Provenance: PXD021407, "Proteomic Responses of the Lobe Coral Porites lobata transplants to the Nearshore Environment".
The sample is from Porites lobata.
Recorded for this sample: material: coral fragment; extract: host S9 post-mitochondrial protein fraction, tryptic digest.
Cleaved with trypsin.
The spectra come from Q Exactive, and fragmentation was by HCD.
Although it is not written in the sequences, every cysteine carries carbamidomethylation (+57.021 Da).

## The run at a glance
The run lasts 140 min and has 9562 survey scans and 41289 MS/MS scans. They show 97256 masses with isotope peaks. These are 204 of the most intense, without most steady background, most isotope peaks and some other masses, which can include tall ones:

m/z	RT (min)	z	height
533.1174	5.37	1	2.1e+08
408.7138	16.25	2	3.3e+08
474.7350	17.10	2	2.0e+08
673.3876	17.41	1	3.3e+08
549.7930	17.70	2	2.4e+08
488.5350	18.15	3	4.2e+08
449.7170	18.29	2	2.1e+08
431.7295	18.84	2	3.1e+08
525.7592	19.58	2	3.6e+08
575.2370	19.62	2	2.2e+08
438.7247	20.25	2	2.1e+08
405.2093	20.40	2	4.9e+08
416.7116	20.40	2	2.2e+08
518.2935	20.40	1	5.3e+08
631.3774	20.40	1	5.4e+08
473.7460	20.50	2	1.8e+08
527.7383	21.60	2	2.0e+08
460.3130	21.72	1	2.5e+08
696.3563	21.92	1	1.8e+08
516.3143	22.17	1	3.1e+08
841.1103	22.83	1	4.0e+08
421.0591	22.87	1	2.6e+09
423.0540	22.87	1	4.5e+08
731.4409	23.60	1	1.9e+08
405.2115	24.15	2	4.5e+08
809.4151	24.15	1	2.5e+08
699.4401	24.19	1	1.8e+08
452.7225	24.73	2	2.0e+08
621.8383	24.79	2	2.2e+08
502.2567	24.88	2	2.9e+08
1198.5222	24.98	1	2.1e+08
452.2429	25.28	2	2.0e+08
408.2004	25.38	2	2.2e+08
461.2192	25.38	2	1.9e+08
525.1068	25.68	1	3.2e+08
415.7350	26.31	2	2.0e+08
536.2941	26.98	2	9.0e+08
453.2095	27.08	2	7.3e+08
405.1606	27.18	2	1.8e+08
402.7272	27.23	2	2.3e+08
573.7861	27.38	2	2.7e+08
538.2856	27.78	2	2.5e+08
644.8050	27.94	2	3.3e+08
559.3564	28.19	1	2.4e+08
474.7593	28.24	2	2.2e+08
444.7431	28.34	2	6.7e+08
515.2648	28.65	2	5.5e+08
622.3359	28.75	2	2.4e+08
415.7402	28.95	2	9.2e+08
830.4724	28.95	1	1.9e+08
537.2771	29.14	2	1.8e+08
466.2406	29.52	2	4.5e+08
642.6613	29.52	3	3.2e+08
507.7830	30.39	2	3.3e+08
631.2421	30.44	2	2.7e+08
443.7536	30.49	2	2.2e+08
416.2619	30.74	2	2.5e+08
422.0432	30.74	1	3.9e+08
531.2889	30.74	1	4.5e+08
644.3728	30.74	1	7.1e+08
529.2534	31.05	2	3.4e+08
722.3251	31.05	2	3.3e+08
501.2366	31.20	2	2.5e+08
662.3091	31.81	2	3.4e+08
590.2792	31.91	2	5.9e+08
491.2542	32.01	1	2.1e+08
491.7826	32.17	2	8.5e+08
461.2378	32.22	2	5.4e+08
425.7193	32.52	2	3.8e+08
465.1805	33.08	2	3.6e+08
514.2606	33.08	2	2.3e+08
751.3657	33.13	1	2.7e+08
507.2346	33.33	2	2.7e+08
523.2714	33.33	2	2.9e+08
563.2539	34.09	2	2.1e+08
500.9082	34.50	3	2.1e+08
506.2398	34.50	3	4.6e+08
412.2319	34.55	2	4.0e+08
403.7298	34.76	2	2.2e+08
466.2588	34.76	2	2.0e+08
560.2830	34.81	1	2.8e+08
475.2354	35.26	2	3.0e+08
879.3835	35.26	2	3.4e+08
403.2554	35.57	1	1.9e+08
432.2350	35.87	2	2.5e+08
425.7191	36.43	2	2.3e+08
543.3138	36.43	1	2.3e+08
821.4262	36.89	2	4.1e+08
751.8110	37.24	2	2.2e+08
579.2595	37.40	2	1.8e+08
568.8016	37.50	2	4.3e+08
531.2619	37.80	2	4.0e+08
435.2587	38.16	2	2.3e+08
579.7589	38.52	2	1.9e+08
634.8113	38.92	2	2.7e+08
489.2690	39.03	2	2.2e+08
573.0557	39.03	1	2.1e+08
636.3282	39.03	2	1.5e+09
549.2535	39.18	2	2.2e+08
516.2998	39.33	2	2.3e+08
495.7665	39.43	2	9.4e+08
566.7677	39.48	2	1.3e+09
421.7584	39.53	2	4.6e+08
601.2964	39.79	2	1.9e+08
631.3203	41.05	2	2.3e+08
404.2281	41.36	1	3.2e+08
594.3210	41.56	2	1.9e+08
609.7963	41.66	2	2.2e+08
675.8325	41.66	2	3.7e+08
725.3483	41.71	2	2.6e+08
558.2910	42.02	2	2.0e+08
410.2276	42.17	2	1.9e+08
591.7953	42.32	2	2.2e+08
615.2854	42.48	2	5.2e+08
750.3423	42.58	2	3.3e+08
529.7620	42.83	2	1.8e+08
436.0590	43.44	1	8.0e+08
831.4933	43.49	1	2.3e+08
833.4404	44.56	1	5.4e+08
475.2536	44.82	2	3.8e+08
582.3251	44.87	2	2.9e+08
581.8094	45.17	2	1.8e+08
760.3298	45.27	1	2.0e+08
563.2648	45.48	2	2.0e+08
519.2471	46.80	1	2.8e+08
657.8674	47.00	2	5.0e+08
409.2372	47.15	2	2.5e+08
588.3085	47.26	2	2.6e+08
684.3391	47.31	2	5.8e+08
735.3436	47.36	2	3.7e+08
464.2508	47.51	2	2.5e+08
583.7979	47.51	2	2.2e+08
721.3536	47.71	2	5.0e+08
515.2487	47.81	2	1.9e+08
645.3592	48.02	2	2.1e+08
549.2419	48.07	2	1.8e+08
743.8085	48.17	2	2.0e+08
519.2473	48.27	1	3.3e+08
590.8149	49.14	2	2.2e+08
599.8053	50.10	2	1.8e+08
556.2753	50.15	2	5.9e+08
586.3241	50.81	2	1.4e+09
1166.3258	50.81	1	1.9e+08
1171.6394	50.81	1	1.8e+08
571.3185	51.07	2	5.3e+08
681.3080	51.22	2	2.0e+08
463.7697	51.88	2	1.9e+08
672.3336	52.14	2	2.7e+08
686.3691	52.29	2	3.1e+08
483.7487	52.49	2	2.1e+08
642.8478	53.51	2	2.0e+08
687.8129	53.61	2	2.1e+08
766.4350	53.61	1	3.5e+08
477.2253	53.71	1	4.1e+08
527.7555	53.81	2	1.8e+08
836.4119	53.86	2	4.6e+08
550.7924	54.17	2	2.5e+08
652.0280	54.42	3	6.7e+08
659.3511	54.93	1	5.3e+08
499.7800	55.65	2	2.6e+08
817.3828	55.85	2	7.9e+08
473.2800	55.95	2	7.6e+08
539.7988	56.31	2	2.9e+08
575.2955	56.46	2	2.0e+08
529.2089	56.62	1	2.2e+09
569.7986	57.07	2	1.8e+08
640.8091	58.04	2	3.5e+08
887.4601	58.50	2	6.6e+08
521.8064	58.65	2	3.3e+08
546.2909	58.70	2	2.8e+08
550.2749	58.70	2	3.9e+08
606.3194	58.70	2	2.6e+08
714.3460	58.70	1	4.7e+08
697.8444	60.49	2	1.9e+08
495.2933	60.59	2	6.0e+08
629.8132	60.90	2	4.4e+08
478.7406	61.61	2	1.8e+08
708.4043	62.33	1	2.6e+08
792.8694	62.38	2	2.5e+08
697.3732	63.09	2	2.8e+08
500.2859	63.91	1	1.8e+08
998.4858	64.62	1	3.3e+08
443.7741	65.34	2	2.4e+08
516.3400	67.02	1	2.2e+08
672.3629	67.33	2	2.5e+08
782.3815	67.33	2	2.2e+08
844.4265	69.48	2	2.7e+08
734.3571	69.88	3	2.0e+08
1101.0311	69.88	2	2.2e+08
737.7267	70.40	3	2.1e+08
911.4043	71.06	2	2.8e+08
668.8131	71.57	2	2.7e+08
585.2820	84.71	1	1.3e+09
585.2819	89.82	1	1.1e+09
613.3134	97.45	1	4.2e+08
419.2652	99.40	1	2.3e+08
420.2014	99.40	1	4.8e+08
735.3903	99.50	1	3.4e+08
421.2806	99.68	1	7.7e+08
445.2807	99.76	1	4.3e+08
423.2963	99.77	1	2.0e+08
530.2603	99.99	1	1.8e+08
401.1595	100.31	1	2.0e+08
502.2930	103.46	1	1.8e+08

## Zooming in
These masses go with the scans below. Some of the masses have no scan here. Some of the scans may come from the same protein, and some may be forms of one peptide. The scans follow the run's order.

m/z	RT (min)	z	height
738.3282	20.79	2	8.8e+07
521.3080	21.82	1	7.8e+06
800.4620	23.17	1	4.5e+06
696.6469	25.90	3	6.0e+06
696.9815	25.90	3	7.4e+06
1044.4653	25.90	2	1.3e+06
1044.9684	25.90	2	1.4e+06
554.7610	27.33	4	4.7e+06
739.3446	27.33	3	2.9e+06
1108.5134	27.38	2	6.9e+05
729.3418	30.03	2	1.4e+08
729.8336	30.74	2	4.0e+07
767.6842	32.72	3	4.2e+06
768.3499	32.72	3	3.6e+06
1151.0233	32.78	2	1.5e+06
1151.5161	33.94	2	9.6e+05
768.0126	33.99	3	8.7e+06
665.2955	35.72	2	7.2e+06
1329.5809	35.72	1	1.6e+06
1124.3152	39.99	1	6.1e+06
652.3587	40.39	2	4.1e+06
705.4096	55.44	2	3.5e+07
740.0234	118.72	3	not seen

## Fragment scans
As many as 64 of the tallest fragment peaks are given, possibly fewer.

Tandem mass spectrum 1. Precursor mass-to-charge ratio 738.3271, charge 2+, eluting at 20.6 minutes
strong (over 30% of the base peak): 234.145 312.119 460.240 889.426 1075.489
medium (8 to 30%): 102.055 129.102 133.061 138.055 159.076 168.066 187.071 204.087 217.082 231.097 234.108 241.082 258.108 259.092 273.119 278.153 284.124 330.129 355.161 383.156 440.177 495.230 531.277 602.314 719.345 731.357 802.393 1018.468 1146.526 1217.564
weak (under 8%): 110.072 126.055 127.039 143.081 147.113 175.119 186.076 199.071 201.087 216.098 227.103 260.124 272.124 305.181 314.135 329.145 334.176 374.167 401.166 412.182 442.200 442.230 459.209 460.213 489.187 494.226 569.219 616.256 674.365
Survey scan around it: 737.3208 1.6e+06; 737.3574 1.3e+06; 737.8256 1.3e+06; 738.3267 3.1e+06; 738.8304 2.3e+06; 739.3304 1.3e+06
Best hit: EEAAGESAEAAPESK
Certainty: 99%
Ion assignments: 147.113 [y1], 234.145 [y2], 460.240 [y4], 531.277 [y5], 602.314 [y6], 731.357 [y7], 802.393 [y8], 889.426 [y9], 1018.468 [y10], 1075.489 [y11], 1146.526 [y12], 1217.564 [y13], 259.092 [b2], 330.129 [b3], 401.166 [b4], 129.102 [y1-H2O], 442.230 [y4-H2O], 241.082 [b2-H2O], 312.119 [b3-H2O], 383.156 [b4-H2O], 440.177 [b5-H2O], 569.219 [b6-H2O], 102.055 [a1], 231.097 [a2], 143.081 [int(AA)], 159.076 [int(SA)], 187.071 [int(GE)], 199.071 [int(ES-H2O)], 201.087 [int(EA)], 217.082 [int(ES)], 227.103 [int(PE)], 258.108 [int(AGE)], 272.124 [int(EAA)], 314.135 [int(PES)], 329.145 [int(EAAG)]

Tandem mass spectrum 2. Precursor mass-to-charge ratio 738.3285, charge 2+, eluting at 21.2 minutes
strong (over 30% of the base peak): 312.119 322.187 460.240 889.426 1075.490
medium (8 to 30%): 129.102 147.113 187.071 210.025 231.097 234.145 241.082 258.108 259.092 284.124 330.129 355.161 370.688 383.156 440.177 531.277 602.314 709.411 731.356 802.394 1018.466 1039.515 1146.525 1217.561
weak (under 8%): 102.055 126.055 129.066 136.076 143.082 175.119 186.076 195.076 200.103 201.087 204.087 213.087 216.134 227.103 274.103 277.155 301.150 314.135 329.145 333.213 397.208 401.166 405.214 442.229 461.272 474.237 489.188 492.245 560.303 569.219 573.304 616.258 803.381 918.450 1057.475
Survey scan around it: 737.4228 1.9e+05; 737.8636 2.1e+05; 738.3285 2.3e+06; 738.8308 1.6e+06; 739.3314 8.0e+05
Same precursor as scan 1. Shared peaks include scan 1's y6, y7, y8, y9, y10, y11, y12 and y13.
Best hit: EEAAGESAEAAPESK
Certainty: 99%
Ion assignments: 147.113 [y1], 234.145 [y2], 460.240 [y4], 531.277 [y5], 602.314 [y6], 731.356 [y7], 802.394 [y8], 889.426 [y9], 1018.466 [y10], 1075.490 [y11], 1146.525 [y12], 1217.561 [y13], 259.092 [b2], 330.129 [b3], 401.166 [b4], 129.102 [y1-H2O], 216.134 [y2-H2O], 442.229 [y4-H2O], 1057.475 [y11-H2O], 241.082 [b2-H2O], 312.119 [b3-H2O], 383.156 [b4-H2O], 440.177 [b5-H2O], 569.219 [b6-H2O], 102.055 [a1], 231.097 [a2], 129.066 [int(AG)], 143.082 [int(AA)], 187.071 [int(GE)], 200.103 [int(AAG)], 201.087 [int(EA)], 227.103 [int(PE)], 258.108 [int(AGE)], 274.103 [int(GES)], 314.135 [int(PES)], 329.145 [int(EAAG)]

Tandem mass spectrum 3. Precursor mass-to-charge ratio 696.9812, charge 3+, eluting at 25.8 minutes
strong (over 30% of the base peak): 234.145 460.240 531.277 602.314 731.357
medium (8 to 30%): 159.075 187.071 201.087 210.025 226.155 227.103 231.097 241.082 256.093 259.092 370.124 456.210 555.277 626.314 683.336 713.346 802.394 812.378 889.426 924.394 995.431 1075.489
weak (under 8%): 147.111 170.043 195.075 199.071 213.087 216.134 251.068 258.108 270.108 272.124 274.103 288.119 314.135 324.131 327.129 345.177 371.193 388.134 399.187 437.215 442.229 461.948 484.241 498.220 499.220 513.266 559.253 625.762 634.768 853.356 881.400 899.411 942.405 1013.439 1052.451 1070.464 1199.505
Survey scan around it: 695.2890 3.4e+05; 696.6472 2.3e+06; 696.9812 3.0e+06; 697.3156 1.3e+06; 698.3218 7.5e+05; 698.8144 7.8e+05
Best hit: EEEPKEEAAGESAEAAPESK picked at isotope +1
Certainty: 99%
Ion assignments: 147.111 [y1], 234.145 [y2], 460.240 [y4], 531.277 [y5], 602.314 [y6], 731.357 [y7], 802.394 [y8], 889.426 [y9], 1075.489 [y11], 259.092 [b2], 388.134 [b3], 942.405 [b8], 1013.439 [b9], 1070.464 [b10], 1199.505 [b11], 216.134 [y2-H2O], 345.177 [y3-H2O], 442.229 [y4-H2O], 513.266 [y5-H2O], 713.346 [y7-H2O], 241.082 [b2-H2O], 370.124 [b3-H2O], 853.356 [b7-H2O], 924.394 [b8-H2O], 995.431 [b9-H2O], 498.220 [b9-H2O^2+], 1052.451 [b10-H2O], 634.768 [b12-H2O^2+], 231.097 [a2], 159.075 [int(SA)], 187.071 [int(GE)], 201.087 [int(EA)], 226.155 [int(PK)], 227.103 [int(EP)], 256.093 [int(GES-H2O)], 258.108 [int(AGE)], 270.108 [int(ESA-H2O)], 272.124 [int(EAA)], 274.103 [int(GES)], 288.119 [int(ESA)], 314.135 [int(PES)], 484.241 [int(EEPK)], 555.277 [int(PKEEA)], 626.314 [int(PKEEAA)]

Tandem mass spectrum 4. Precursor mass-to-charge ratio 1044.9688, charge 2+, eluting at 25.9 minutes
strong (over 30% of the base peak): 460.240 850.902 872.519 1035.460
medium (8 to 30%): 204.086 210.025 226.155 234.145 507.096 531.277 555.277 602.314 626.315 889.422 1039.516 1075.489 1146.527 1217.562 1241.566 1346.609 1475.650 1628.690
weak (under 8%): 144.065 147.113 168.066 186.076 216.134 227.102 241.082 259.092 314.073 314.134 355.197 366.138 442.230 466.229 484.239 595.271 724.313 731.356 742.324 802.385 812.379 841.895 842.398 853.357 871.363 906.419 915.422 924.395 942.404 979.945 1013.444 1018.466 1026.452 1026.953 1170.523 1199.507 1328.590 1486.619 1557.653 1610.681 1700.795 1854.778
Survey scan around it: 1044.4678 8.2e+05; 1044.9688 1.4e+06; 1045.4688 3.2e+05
Best hit: EEEPKEEAAGESAEAAPESK picked at isotope +1
Certainty: 99%
Ion assignments: 147.113 [y1], 234.145 [y2], 460.240 [y4], 531.277 [y5], 602.314 [y6], 731.356 [y7], 889.422 [y9], 1018.466 [y10], 1075.489 [y11], 1146.527 [y12], 1217.562 [y13], 1346.609 [y14], 1475.650 [y15], 1700.795 [y17], 850.902 [y17^2+], 915.422 [y18^2+], 979.945 [y19^2+], 259.092 [b2], 742.324 [b6], 871.363 [b7], 942.404 [b8], 1013.444 [b9], 1199.507 [b11], 1486.619 [b14], 1557.653 [b15], 1628.690 [b16], 1854.778 [b18], 216.134 [y2-H2O], 442.230 [y4-H2O], 1328.590 [y14-H2O], 841.895 [y17-H2O^2+], 906.419 [y18-H2O^2+], 241.082 [b2-H2O], 595.271 [b5-H2O], 724.313 [b6-H2O], 853.357 [b7-H2O], 924.395 [b8-H2O], 1610.681 [b16-H2O], 1035.460 [parent-H2O^2+], 226.155 [int(PK)], 227.102 [int(EP)], 314.134 [int(PES)], 355.197 [int(EPK)], 484.239 [int(EEPK)], 555.277 [int(PKEEA)], 626.315 [int(PKEEAA)], 842.398 [y17-H2O^2+ isotope]

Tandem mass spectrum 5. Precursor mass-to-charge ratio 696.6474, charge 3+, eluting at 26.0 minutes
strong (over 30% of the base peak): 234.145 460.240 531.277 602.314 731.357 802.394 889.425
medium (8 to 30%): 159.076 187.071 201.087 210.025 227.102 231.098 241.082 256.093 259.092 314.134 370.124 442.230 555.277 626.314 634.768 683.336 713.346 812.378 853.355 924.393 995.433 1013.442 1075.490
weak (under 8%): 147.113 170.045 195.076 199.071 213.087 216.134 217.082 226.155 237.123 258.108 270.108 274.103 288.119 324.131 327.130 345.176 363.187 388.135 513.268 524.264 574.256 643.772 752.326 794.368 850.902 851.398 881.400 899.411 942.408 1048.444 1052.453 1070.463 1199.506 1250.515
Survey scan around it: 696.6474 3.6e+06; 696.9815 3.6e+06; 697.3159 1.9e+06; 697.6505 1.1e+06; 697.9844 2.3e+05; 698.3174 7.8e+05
Against scan 2, this peptide measures about 612.28 Da heavier. Recurring here: scan 2's y2, y4, y5, y6, y7, y8, y9 and y11. Moved by the same mass: scan 2's b3 to 942.408 (b8 here), b4 to 1013.442 (b9 here).
Best hit: EEEPKEEAAGESAEAAPESK
Certainty: 99%
Ion assignments: 147.113 [y1], 234.145 [y2], 363.187 [y3], 460.240 [y4], 531.277 [y5], 602.314 [y6], 731.357 [y7], 802.394 [y8], 889.425 [y9], 1075.490 [y11], 850.902 [y17^2+], 259.092 [b2], 388.135 [b3], 942.408 [b8], 1013.442 [b9], 1070.463 [b10], 1199.506 [b11], 643.772 [b12^2+], 216.134 [y2-H2O], 345.176 [y3-H2O], 442.230 [y4-H2O], 513.268 [y5-H2O], 713.346 [y7-H2O], 241.082 [b2-H2O], 370.124 [b3-H2O], 853.355 [b7-H2O], 924.393 [b8-H2O], 995.433 [b9-H2O], 1052.453 [b10-H2O], 634.768 [b12-H2O^2+], 231.098 [a2], 159.076 [int(SA)], 187.071 [int(GE)], 199.071 [int(ES-H2O)], 201.087 [int(EA)], 217.082 [int(ES)], 226.155 [int(PK)], 227.102 [int(EP)], 256.093 [int(GES-H2O)], 258.108 [int(AGE)], 270.108 [int(ESA-H2O)], 274.103 [int(GES)], 288.119 [int(ESA)], 314.134 [int(PES)], 555.277 [int(PKEEA)], 626.314 [int(PKEEAA)], 851.398 [y17^2+ isotope]

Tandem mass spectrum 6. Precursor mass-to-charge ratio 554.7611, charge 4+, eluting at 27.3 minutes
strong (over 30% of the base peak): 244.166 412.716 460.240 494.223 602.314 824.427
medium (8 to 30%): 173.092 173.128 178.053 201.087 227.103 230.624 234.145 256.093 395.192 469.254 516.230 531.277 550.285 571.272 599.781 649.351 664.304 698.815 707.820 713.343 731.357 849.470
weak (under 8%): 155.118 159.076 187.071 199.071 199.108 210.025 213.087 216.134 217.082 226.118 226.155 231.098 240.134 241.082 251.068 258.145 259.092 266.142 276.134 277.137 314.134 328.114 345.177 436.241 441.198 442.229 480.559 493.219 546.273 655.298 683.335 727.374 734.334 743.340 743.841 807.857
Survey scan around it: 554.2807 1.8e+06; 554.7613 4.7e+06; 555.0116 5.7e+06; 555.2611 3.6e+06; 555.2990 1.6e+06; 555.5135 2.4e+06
Relative to scan 5, this peptide measures about 128.09 Da heavier. The peaks in common include scan 5's y2, y4, y5, y6 and y7. Moved by the same mass, divided by the ion's charge: that scan's b3 to 516.230 (b4 here), b12^2+ to 707.820 (b13^2+ here).
Best hit: KEEEPKEEAAGESAEAAPESK
Certainty: 99%
Ion assignments: 234.145 [y2], 460.240 [y4], 230.624 [y4^2+], 531.277 [y5], 266.142 [y5^2+], 602.314 [y6], 731.357 [y7], 258.145 [b2], 516.230 [b4], 571.272 [b10^2+], 599.781 [b11^2+], 664.304 [b12^2+], 707.820 [b13^2+], 743.340 [b14^2+], 807.857 [b15^2+], 216.134 [y2-H2O], 345.177 [y3-H2O], 173.092 [y3-H2O^2+], 442.229 [y4-H2O], 713.343 [y7-H2O], 240.134 [b2-H2O], 655.298 [b12-H2O^2+], 698.815 [b13-H2O^2+], 734.334 [b14-H2O^2+], 159.076 [int(SA)], 187.071 [int(GE)], 199.071 [int(ES-H2O)], 199.108 [int(EP-CO)], 201.087 [int(EA)], 217.082 [int(ES)], 226.155 [int(PK)], 227.103 [int(EP)], 231.098 [int(EE-CO)], 241.082 [int(EE-H2O)], 259.092 [int(EE)], 314.134 [int(PES)], 743.841 [b14^2+ isotope]

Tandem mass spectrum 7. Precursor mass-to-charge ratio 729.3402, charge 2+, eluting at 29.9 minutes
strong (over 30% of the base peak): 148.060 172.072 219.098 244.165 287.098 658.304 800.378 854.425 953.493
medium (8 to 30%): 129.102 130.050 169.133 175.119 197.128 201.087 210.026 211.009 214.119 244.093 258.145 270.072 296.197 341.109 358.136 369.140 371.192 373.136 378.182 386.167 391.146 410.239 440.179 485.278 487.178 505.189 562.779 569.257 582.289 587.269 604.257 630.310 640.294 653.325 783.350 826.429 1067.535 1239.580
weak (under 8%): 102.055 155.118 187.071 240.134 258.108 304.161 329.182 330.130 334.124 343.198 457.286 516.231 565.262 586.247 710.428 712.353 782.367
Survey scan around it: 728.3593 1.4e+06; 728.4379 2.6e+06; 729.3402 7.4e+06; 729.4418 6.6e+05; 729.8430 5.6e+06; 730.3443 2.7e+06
Best hit: KEEEAAPVVNGDAE
Certainty: 99%
Ion assignments: 148.060 [y1], 219.098 [y2], 334.124 [y3], 391.146 [y4], 505.189 [y5], 604.257 [y6], 800.378 [y8], 258.145 [b2], 516.231 [b4], 587.269 [b5], 658.304 [b6], 378.182 [b7^2+], 854.425 [b8], 953.493 [b9], 1067.535 [b10], 562.779 [b11^2+], 1239.580 [b12], 130.050 [y1-H2O], 201.087 [y2-H2O], 373.136 [y4-H2O], 487.178 [y5-H2O], 586.247 [y6-H2O], 782.367 [y8-H2O], 783.350 [y8-NH3], 240.134 [b2-H2O], 569.257 [b5-H2O], 640.294 [b6-H2O], 630.310 [a6], 826.429 [a8], 169.133 [int(PV-CO)], 172.072 [int(NG)], 187.071 [int(DA)], 197.128 [int(PV)], 214.119 [int(VN)], 244.093 [int(GDA)], 287.098 [int(NGD)], 296.197 [int(PVV)], 330.130 [int(EEA)], 358.136 [int(NGDA)], 386.167 [int(VNGD)], 410.239 [int(PVVN)], 582.289 [int(PVVNGD)], 102.055 [imm. E]

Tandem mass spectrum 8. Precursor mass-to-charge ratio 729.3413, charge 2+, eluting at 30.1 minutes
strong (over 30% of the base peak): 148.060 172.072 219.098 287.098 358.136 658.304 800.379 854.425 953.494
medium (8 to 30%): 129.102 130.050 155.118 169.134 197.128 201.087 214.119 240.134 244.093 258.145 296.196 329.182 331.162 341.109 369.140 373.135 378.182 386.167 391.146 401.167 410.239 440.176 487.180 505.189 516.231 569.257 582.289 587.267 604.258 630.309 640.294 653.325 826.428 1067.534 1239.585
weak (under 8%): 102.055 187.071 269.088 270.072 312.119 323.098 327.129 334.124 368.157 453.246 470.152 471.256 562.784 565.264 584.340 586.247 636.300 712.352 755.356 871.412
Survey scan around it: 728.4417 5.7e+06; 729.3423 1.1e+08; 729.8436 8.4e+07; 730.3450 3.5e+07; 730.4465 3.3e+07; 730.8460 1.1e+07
Same precursor as scan 7 and at about the same time. The peaks in common include scan 7's b12, y1, y2, y3, y4, y5, y6 and y8.
Best hit: KEEEAAPVVNGDAE
Certainty: 99%
Ion assignments: 148.060 [y1], 219.098 [y2], 334.124 [y3], 391.146 [y4], 505.189 [y5], 604.258 [y6], 800.379 [y8], 871.412 [y9], 258.145 [b2], 516.231 [b4], 587.267 [b5], 658.304 [b6], 755.356 [b7], 378.182 [b7^2+], 854.425 [b8], 953.494 [b9], 1067.534 [b10], 562.784 [b11^2+], 1239.585 [b12], 130.050 [y1-H2O], 201.087 [y2-H2O], 373.135 [y4-H2O], 487.180 [y5-H2O], 586.247 [y6-H2O], 240.134 [b2-H2O], 569.257 [b5-H2O], 640.294 [b6-H2O], 630.309 [a6], 826.428 [a8], 169.134 [int(PV-CO)], 172.072 [int(NG)], 187.071 [int(DA)], 197.128 [int(PV)], 214.119 [int(VN)], 244.093 [int(GDA)], 287.098 [int(NGD)], 296.196 [int(PVV)], 358.136 [int(NGDA)], 386.167 [int(VNGD)], 401.167 [int(EEAA)], 410.239 [int(PVVN)], 582.289 [int(PVVNGD)], 102.055 [imm. E]

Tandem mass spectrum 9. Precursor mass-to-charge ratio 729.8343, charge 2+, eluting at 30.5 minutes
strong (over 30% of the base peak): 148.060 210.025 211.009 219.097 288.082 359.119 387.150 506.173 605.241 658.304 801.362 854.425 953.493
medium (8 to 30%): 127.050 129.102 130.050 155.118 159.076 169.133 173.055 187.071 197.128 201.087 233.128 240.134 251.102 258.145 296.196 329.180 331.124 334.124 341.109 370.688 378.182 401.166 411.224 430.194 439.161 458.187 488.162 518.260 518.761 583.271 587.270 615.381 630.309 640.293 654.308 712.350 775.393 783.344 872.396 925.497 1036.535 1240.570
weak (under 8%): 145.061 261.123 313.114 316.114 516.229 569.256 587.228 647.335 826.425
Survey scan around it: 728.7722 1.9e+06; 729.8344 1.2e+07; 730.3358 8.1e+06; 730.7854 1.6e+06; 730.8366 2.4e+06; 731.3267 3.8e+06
Relative to scan 8, this peptide measures about 0.99 Da heavier. Recurring here: scan 8's b5, b6, b7^2+, b8, b9, y1, y2 and y3. Shifted by that mass: scan 8's b12 to 1240.570, y5 to 506.173, y6 to 605.241, y8 to 801.362, y9 to 872.396.
Best hit: KEEEAAPVVN(deam)GDAE
Certainty: 95%
Ion assignments: 148.060 [y1], 219.097 [y2], 334.124 [y3], 506.173 [y5], 605.241 [y6], 801.362 [y8], 872.396 [y9], 258.145 [b2], 516.229 [b4], 587.270 [b5], 658.304 [b6], 378.182 [b7^2+], 854.425 [b8], 953.493 [b9], 1240.570 [b12], 130.050 [y1-H2O], 201.087 [y2-H2O], 316.114 [y3-H2O], 488.162 [y5-H2O], 587.228 [y6-H2O], 783.344 [y8-H2O], 240.134 [b2-H2O], 569.256 [b5-H2O], 640.293 [b6-H2O], 630.309 [a6], 826.425 [a8], 925.497 [a9], 145.061 [int(N(deam)G-CO)], 159.076 [int(DA-CO)], 169.133 [int(PV-CO)], 173.055 [int(N(deam)G)], 187.071 [int(DA)], 197.128 [int(PV)], 288.082 [int(N(deam)GD)], 296.196 [int(PVV)], 359.119 [int(N(deam)GDA)], 387.150 [int(VN(deam)GD)], 401.166 [int(EEAA)], 411.224 [int(PVVN(deam))], 583.271 [int(PVVN(deam)GD)]

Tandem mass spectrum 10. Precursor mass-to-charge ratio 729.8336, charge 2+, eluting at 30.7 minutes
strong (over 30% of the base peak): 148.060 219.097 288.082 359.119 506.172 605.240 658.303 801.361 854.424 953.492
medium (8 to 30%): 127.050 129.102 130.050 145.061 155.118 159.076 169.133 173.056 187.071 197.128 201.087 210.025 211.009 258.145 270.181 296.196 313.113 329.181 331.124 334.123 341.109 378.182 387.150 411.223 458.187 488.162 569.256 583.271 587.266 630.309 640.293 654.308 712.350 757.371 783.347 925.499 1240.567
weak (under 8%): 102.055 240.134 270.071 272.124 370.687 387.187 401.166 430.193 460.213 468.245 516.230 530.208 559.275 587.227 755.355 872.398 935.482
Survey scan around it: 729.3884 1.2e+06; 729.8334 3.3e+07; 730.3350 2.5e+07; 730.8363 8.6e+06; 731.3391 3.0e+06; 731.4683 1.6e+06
The same precursor as scan 9 and at about the same time. Recurring here: scan 9's b12, y1, y2, y3, y5, y6, y8 and y9.
Best hit: KEEEAAPVVN(deam)GDAE
Certainty: 95%
Ion assignments: 148.060 [y1], 219.097 [y2], 334.123 [y3], 506.172 [y5], 605.240 [y6], 801.361 [y8], 872.398 [y9], 258.145 [b2], 387.187 [b3], 516.230 [b4], 587.266 [b5], 658.303 [b6], 755.355 [b7], 378.182 [b7^2+], 854.424 [b8], 953.492 [b9], 1240.567 [b12], 130.050 [y1-H2O], 201.087 [y2-H2O], 488.162 [y5-H2O], 587.227 [y6-H2O], 783.347 [y8-H2O], 240.134 [b2-H2O], 569.256 [b5-H2O], 640.293 [b6-H2O], 935.482 [b9-H2O], 468.245 [b9-H2O^2+], 559.275 [a5], 630.309 [a6], 925.499 [a9], 145.061 [int(N(deam)G-CO)], 159.076 [int(DA-CO)], 169.133 [int(PV-CO)], 173.056 [int(N(deam)G)], 187.071 [int(DA)], 197.128 [int(PV)], 272.124 [int(EAA)], 288.082 [int(N(deam)GD)], 296.196 [int(PVV)], 359.119 [int(N(deam)GDA)], 387.150 [int(VN(deam)GD)], 401.166 [int(EEAA)], 411.223 [int(PVVN(deam))], 583.271 [int(PVVN(deam)GD)], 102.055 [imm. E]

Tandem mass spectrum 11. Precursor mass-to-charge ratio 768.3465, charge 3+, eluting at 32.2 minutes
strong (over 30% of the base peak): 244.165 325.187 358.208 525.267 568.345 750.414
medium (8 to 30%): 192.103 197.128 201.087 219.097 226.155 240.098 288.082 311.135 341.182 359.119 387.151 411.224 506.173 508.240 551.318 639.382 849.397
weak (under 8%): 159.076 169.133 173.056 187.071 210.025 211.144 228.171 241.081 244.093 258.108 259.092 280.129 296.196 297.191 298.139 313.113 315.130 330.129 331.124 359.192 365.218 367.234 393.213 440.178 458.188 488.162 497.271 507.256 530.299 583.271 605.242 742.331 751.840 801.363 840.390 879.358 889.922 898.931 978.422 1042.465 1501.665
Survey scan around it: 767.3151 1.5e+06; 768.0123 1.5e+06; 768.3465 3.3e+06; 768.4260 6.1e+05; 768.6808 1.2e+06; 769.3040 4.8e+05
Best hit: EQAEEEKKEEEAAPVVN(deam)GDAE picked at isotope +1
Certainty: 90%
Ion assignments: 219.097 [y2], 506.173 [y5], 605.242 [y6], 801.363 [y8], 258.108 [b2], 458.188 [b4], 1501.665 [b13], 849.397 [b15^2+], 898.931 [b16^2+], 1042.465 [b19^2+], 201.087 [y2-H2O], 488.162 [y5-H2O], 240.098 [b2-H2O], 241.081 [b2-NH3], 311.135 [b3-H2O], 440.178 [b4-H2O], 742.331 [b13-H2O^2+], 840.390 [b15-H2O^2+], 889.922 [b16-H2O^2+]

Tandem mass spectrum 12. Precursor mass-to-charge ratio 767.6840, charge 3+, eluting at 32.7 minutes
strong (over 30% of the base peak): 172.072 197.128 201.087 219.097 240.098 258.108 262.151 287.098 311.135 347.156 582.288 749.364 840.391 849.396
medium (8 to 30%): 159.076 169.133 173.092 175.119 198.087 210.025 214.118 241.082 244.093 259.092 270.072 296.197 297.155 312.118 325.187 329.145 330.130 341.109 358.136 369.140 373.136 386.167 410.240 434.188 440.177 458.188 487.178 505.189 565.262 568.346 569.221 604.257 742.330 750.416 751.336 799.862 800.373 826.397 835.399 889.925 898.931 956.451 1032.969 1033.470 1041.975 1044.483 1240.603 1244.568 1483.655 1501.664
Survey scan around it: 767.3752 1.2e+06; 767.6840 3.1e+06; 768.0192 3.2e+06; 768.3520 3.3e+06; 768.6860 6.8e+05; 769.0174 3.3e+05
Against scan 8, this peptide measures about 843.36 Da heavier. Recurring here: that scan's y2, y5, y6 and y8. Shifted by that mass, divided by the ion's charge: that scan's b6 to 1501.664 (b13 here), b7^2+ to 799.862 (b14^2+ here).
Best hit: EQAEEEKKEEEAAPVVNGDAE
Certainty: 90%
Ion assignments: 219.097 [y2], 505.189 [y5], 604.257 [y6], 800.373 [y8], 258.108 [b2], 329.145 [b3], 458.188 [b4], 1501.664 [b13], 751.336 [b13^2+], 799.862 [b14^2+], 849.396 [b15^2+], 898.931 [b16^2+], 1041.975 [b19^2+], 201.087 [y2-H2O], 373.136 [y4-H2O], 487.178 [y5-H2O], 240.098 [b2-H2O], 241.082 [b2-NH3], 311.135 [b3-H2O], 312.118 [b3-NH3], 440.177 [b4-H2O], 569.221 [b5-H2O], 1483.655 [b13-H2O], 742.330 [b13-H2O^2+], 840.391 [b15-H2O^2+], 889.925 [b16-H2O^2+], 1032.969 [b19-H2O^2+], 1033.470 [b19-NH3^2+], 169.133 [int(PV-CO)], 172.072 [int(NG)], 197.128 [int(PV)], 214.118 [int(VN)], 244.093 [int(GDA)], 259.092 [int(EE)], 287.098 [int(NGD)], 296.197 [int(PVV)], 330.130 [int(AEE)], 358.136 [int(NGDA)], 386.167 [int(VNGD)], 410.240 [int(PVVN)], 582.288 [int(PVVNGD)]

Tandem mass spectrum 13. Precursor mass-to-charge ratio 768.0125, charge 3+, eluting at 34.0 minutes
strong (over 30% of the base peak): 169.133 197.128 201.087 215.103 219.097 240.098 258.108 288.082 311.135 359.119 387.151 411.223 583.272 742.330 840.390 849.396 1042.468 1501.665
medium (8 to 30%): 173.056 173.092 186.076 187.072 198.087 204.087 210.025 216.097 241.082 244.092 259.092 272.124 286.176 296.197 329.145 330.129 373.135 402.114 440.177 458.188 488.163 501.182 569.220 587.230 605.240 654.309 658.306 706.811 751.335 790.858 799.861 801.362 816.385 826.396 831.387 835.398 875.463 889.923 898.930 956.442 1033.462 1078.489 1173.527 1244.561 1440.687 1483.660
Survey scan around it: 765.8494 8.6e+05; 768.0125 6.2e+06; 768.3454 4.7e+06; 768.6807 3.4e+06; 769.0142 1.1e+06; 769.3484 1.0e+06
Relative to scan 12, this peptide measures about 0.99 Da heavier. The peaks in common include that scan's b3, b4, b13, b13^2+, b14^2+, b15^2+, b16^2+ and y2. Shifted by that mass, divided by the ion's charge: scan 12's b19^2+ to 1042.468, y6 to 605.240, y8 to 801.362.
Best hit: EQAEEEKKEEEAAPVVN(deam)GDAE
Certainty: 98%
Ion assignments: 219.097 [y2], 605.240 [y6], 801.362 [y8], 258.108 [b2], 329.145 [b3], 458.188 [b4], 587.230 [b5], 1501.665 [b13], 751.335 [b13^2+], 799.861 [b14^2+], 849.396 [b15^2+], 898.930 [b16^2+], 956.442 [b17^2+], 1042.468 [b19^2+], 201.087 [y2-H2O], 373.135 [y4-H2O], 488.163 [y5-H2O], 240.098 [b2-H2O], 241.082 [b2-NH3], 311.135 [b3-H2O], 440.177 [b4-H2O], 569.220 [b5-H2O], 706.811 [b12-H2O^2+], 1483.660 [b13-H2O], 742.330 [b13-H2O^2+], 790.858 [b14-H2O^2+], 840.390 [b15-H2O^2+], 889.923 [b16-H2O^2+], 1033.462 [b19-H2O^2+], 169.133 [int(PV-CO)], 173.056 [int(N(deam)G)], 187.072 [int(DA)], 197.128 [int(PV)], 215.103 [int(VN(deam))], 244.092 [int(GDA)], 259.092 [int(EE)], 272.124 [int(EAA)], 288.082 [int(N(deam)GD)], 296.197 [int(PVV)], 330.129 [int(AEE)], 359.119 [int(N(deam)GDA)], 387.151 [int(VN(deam)GD)], 411.223 [int(PVVN(deam))], 583.272 [int(PVVN(deam)GD)]

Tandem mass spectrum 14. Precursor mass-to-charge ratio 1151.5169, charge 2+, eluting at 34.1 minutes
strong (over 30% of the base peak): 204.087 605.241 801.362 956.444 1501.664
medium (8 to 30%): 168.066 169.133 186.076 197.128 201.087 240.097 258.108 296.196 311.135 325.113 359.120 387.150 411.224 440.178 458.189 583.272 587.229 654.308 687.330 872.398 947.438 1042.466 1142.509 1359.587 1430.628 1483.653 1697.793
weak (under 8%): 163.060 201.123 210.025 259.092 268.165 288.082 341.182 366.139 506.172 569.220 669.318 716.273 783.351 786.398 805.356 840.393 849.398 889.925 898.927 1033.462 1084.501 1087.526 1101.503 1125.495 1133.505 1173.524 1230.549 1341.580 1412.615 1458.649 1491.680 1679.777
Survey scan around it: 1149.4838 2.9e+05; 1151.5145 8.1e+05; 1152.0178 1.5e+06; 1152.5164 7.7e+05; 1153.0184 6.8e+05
Same neutral mass as scan 13, in a different charge state and at about the same time. Recurring here: that scan's b5, b13, b15^2+, b16^2+, b17^2+, b19^2+, y6 and y8.
Best hit: EQAEEEKKEEEAAPVVN(deam)GDAE
Certainty: 99%
Ion assignments: 506.172 [y5], 605.241 [y6], 801.362 [y8], 872.398 [y9], 1458.649 [y14], 258.108 [b2], 458.189 [b4], 587.229 [b5], 716.273 [b6], 1101.503 [b9], 1230.549 [b10], 1359.587 [b11], 1430.628 [b12], 1501.664 [b13], 1697.793 [b15], 849.398 [b15^2+], 898.927 [b16^2+], 956.444 [b17^2+], 1042.466 [b19^2+], 201.087 [y2-H2O], 783.351 [y8-H2O], 240.097 [b2-H2O], 311.135 [b3-H2O], 440.178 [b4-H2O], 569.220 [b5-H2O], 1341.580 [b11-H2O], 1412.615 [b12-H2O], 1483.653 [b13-H2O], 1679.777 [b15-H2O], 840.393 [b15-H2O^2+], 889.925 [b16-H2O^2+], 947.438 [b17-H2O^2+], 1033.462 [b19-H2O^2+], 1142.509 [parent-H2O^2+], 169.133 [int(PV-CO)], 197.128 [int(PV)], 259.092 [int(EE)], 268.165 [int(APV)], 288.082 [int(N(deam)GD)], 296.196 [int(PVV)], 359.120 [int(N(deam)GDA)], 387.150 [int(VN(deam)GD)], 411.224 [int(PVVN(deam))], 583.272 [int(PVVN(deam)GD)]

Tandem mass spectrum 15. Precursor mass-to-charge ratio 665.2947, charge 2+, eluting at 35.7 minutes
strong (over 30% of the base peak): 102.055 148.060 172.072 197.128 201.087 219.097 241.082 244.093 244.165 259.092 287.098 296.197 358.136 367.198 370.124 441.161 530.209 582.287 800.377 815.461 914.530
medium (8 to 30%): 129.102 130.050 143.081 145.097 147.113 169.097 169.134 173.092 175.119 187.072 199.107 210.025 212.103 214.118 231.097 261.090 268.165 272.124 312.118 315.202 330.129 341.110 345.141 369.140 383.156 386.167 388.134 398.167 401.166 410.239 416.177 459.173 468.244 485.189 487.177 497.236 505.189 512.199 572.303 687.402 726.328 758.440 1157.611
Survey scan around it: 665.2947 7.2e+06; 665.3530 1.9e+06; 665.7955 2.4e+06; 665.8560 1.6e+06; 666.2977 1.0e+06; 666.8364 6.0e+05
Against scan 7, the neutral mass is about 128.09 Da lighter. Recurring here: that scan's y1, y2, y5 and y8. Shifted by that mass: that scan's b4 to 388.134 (b3 here), b5 to 459.173 (b4 here), b6 to 530.209 (b5 here), b8 to 726.328 (b7 here).
Best hit: EEEAAPVVNGDAE
Certainty: 99%
Ion assignments: 148.060 [y1], 219.097 [y2], 505.189 [y5], 800.377 [y8], 259.092 [b2], 388.134 [b3], 459.173 [b4], 530.209 [b5], 726.328 [b7], 130.050 [y1-H2O], 201.087 [y2-H2O], 487.177 [y5-H2O], 241.082 [b2-H2O], 370.124 [b3-H2O], 441.161 [b4-H2O], 512.199 [b5-H2O], 102.055 [a1], 231.097 [a2], 244.093 [int(GDA)], 268.165 [int(APV)], 272.124 [int(EAA)], 287.098 [int(NGD)], 296.197 [int(PVV)], 312.118 [int(EEA-H2O)], 330.129 [int(EEA)], 358.136 [int(NGDA)], 386.167 [int(VNGD)], 401.166 [int(EEAA)], 410.239 [int(PVVN)], 582.287 [int(PVVNGD)]
Another precursor seems to contribute: ATGGEVGATSALAPK, charge 2, m/z 665.35; its peaks: 147.113 [y1], 173.092 [b2], 244.165 [y2], 315.202 [y3], 416.177 [b5], 687.402 [y7], 758.440 [y8], 815.461 [y9], 914.530 [y10], 1157.611 [y13]

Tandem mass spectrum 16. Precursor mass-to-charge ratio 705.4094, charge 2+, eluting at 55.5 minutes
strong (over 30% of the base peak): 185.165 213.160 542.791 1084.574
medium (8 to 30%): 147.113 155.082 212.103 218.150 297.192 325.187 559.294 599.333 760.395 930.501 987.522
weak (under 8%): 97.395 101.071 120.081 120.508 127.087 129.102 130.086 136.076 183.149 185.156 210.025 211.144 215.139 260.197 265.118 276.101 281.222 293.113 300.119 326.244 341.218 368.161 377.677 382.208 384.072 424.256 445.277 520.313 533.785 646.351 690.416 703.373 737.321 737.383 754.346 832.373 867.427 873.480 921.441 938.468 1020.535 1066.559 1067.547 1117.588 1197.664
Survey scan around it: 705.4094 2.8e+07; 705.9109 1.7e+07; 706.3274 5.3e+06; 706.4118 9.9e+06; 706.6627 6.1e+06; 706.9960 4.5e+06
Best hit: not identified

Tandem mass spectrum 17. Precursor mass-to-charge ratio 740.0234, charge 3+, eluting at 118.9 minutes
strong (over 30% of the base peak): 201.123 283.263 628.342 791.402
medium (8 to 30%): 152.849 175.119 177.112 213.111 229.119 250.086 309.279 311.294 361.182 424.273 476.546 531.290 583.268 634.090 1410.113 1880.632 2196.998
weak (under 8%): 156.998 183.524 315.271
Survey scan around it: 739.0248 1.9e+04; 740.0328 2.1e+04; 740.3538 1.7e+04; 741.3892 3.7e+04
Best hit: no confident match

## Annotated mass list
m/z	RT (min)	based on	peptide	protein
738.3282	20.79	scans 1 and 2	EEAAGESAEAAPESK	Failed axon connections protein (A0ABN8NQE3)
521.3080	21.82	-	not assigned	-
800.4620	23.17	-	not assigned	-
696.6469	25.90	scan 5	EEEPKEEAAGESAEAAPESK	Failed axon connections protein (A0ABN8NQE3)
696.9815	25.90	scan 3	EEEPKEEAAGESAEAAPESK picked at isotope +1	Failed axon connections protein (A0ABN8NQE3)
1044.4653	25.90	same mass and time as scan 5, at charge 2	EEEPKEEAAGESAEAAPESK	Failed axon connections protein (A0ABN8NQE3)
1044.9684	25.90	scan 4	EEEPKEEAAGESAEAAPESK picked at isotope +1	Failed axon connections protein (A0ABN8NQE3)
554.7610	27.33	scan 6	KEEEPKEEAAGESAEAAPESK	Failed axon connections protein (A0ABN8NQE3)
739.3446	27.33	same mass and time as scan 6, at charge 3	KEEEPKEEAAGESAEAAPESK	Failed axon connections protein (A0ABN8NQE3)
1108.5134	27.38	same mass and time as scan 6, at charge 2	KEEEPKEEAAGESAEAAPESK	Failed axon connections protein (A0ABN8NQE3)
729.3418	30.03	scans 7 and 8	KEEEAAPVVNGDAE	Failed axon connections protein (A0ABN8NQE3)
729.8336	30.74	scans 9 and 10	KEEEAAPVVN(deam)GDAE	Failed axon connections protein (A0ABN8NQE3)
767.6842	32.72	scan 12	EQAEEEKKEEEAAPVVNGDAE	Failed axon connections protein (A0ABN8NQE3)
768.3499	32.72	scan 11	EQAEEEKKEEEAAPVVN(deam)GDAE picked at isotope +1	Failed axon connections protein (A0ABN8NQE3)
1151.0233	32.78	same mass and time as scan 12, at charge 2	EQAEEEKKEEEAAPVVNGDAE	Failed axon connections protein (A0ABN8NQE3)
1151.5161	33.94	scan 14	EQAEEEKKEEEAAPVVN(deam)GDAE	Failed axon connections protein (A0ABN8NQE3)
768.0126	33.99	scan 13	EQAEEEKKEEEAAPVVN(deam)GDAE	Failed axon connections protein (A0ABN8NQE3)
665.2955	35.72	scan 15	EEEAAPVVNGDAE	Failed axon connections protein (A0ABN8NQE3)
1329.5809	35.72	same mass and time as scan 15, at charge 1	EEEAAPVVNGDAE	Failed axon connections protein (A0ABN8NQE3)
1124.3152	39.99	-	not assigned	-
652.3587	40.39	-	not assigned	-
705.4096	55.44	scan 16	not assigned	-
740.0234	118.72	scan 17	not assigned	-

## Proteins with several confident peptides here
- Scans 1, 2, 3, 4, 5, 6, 7, 8, 9, 10, 11, 12, 13, 14 and 15: 6 peptides of Failed axon connections protein (PLOB_00025530, A0ABN8NQE3). These scans cover residues 381-422 of its 422 residues.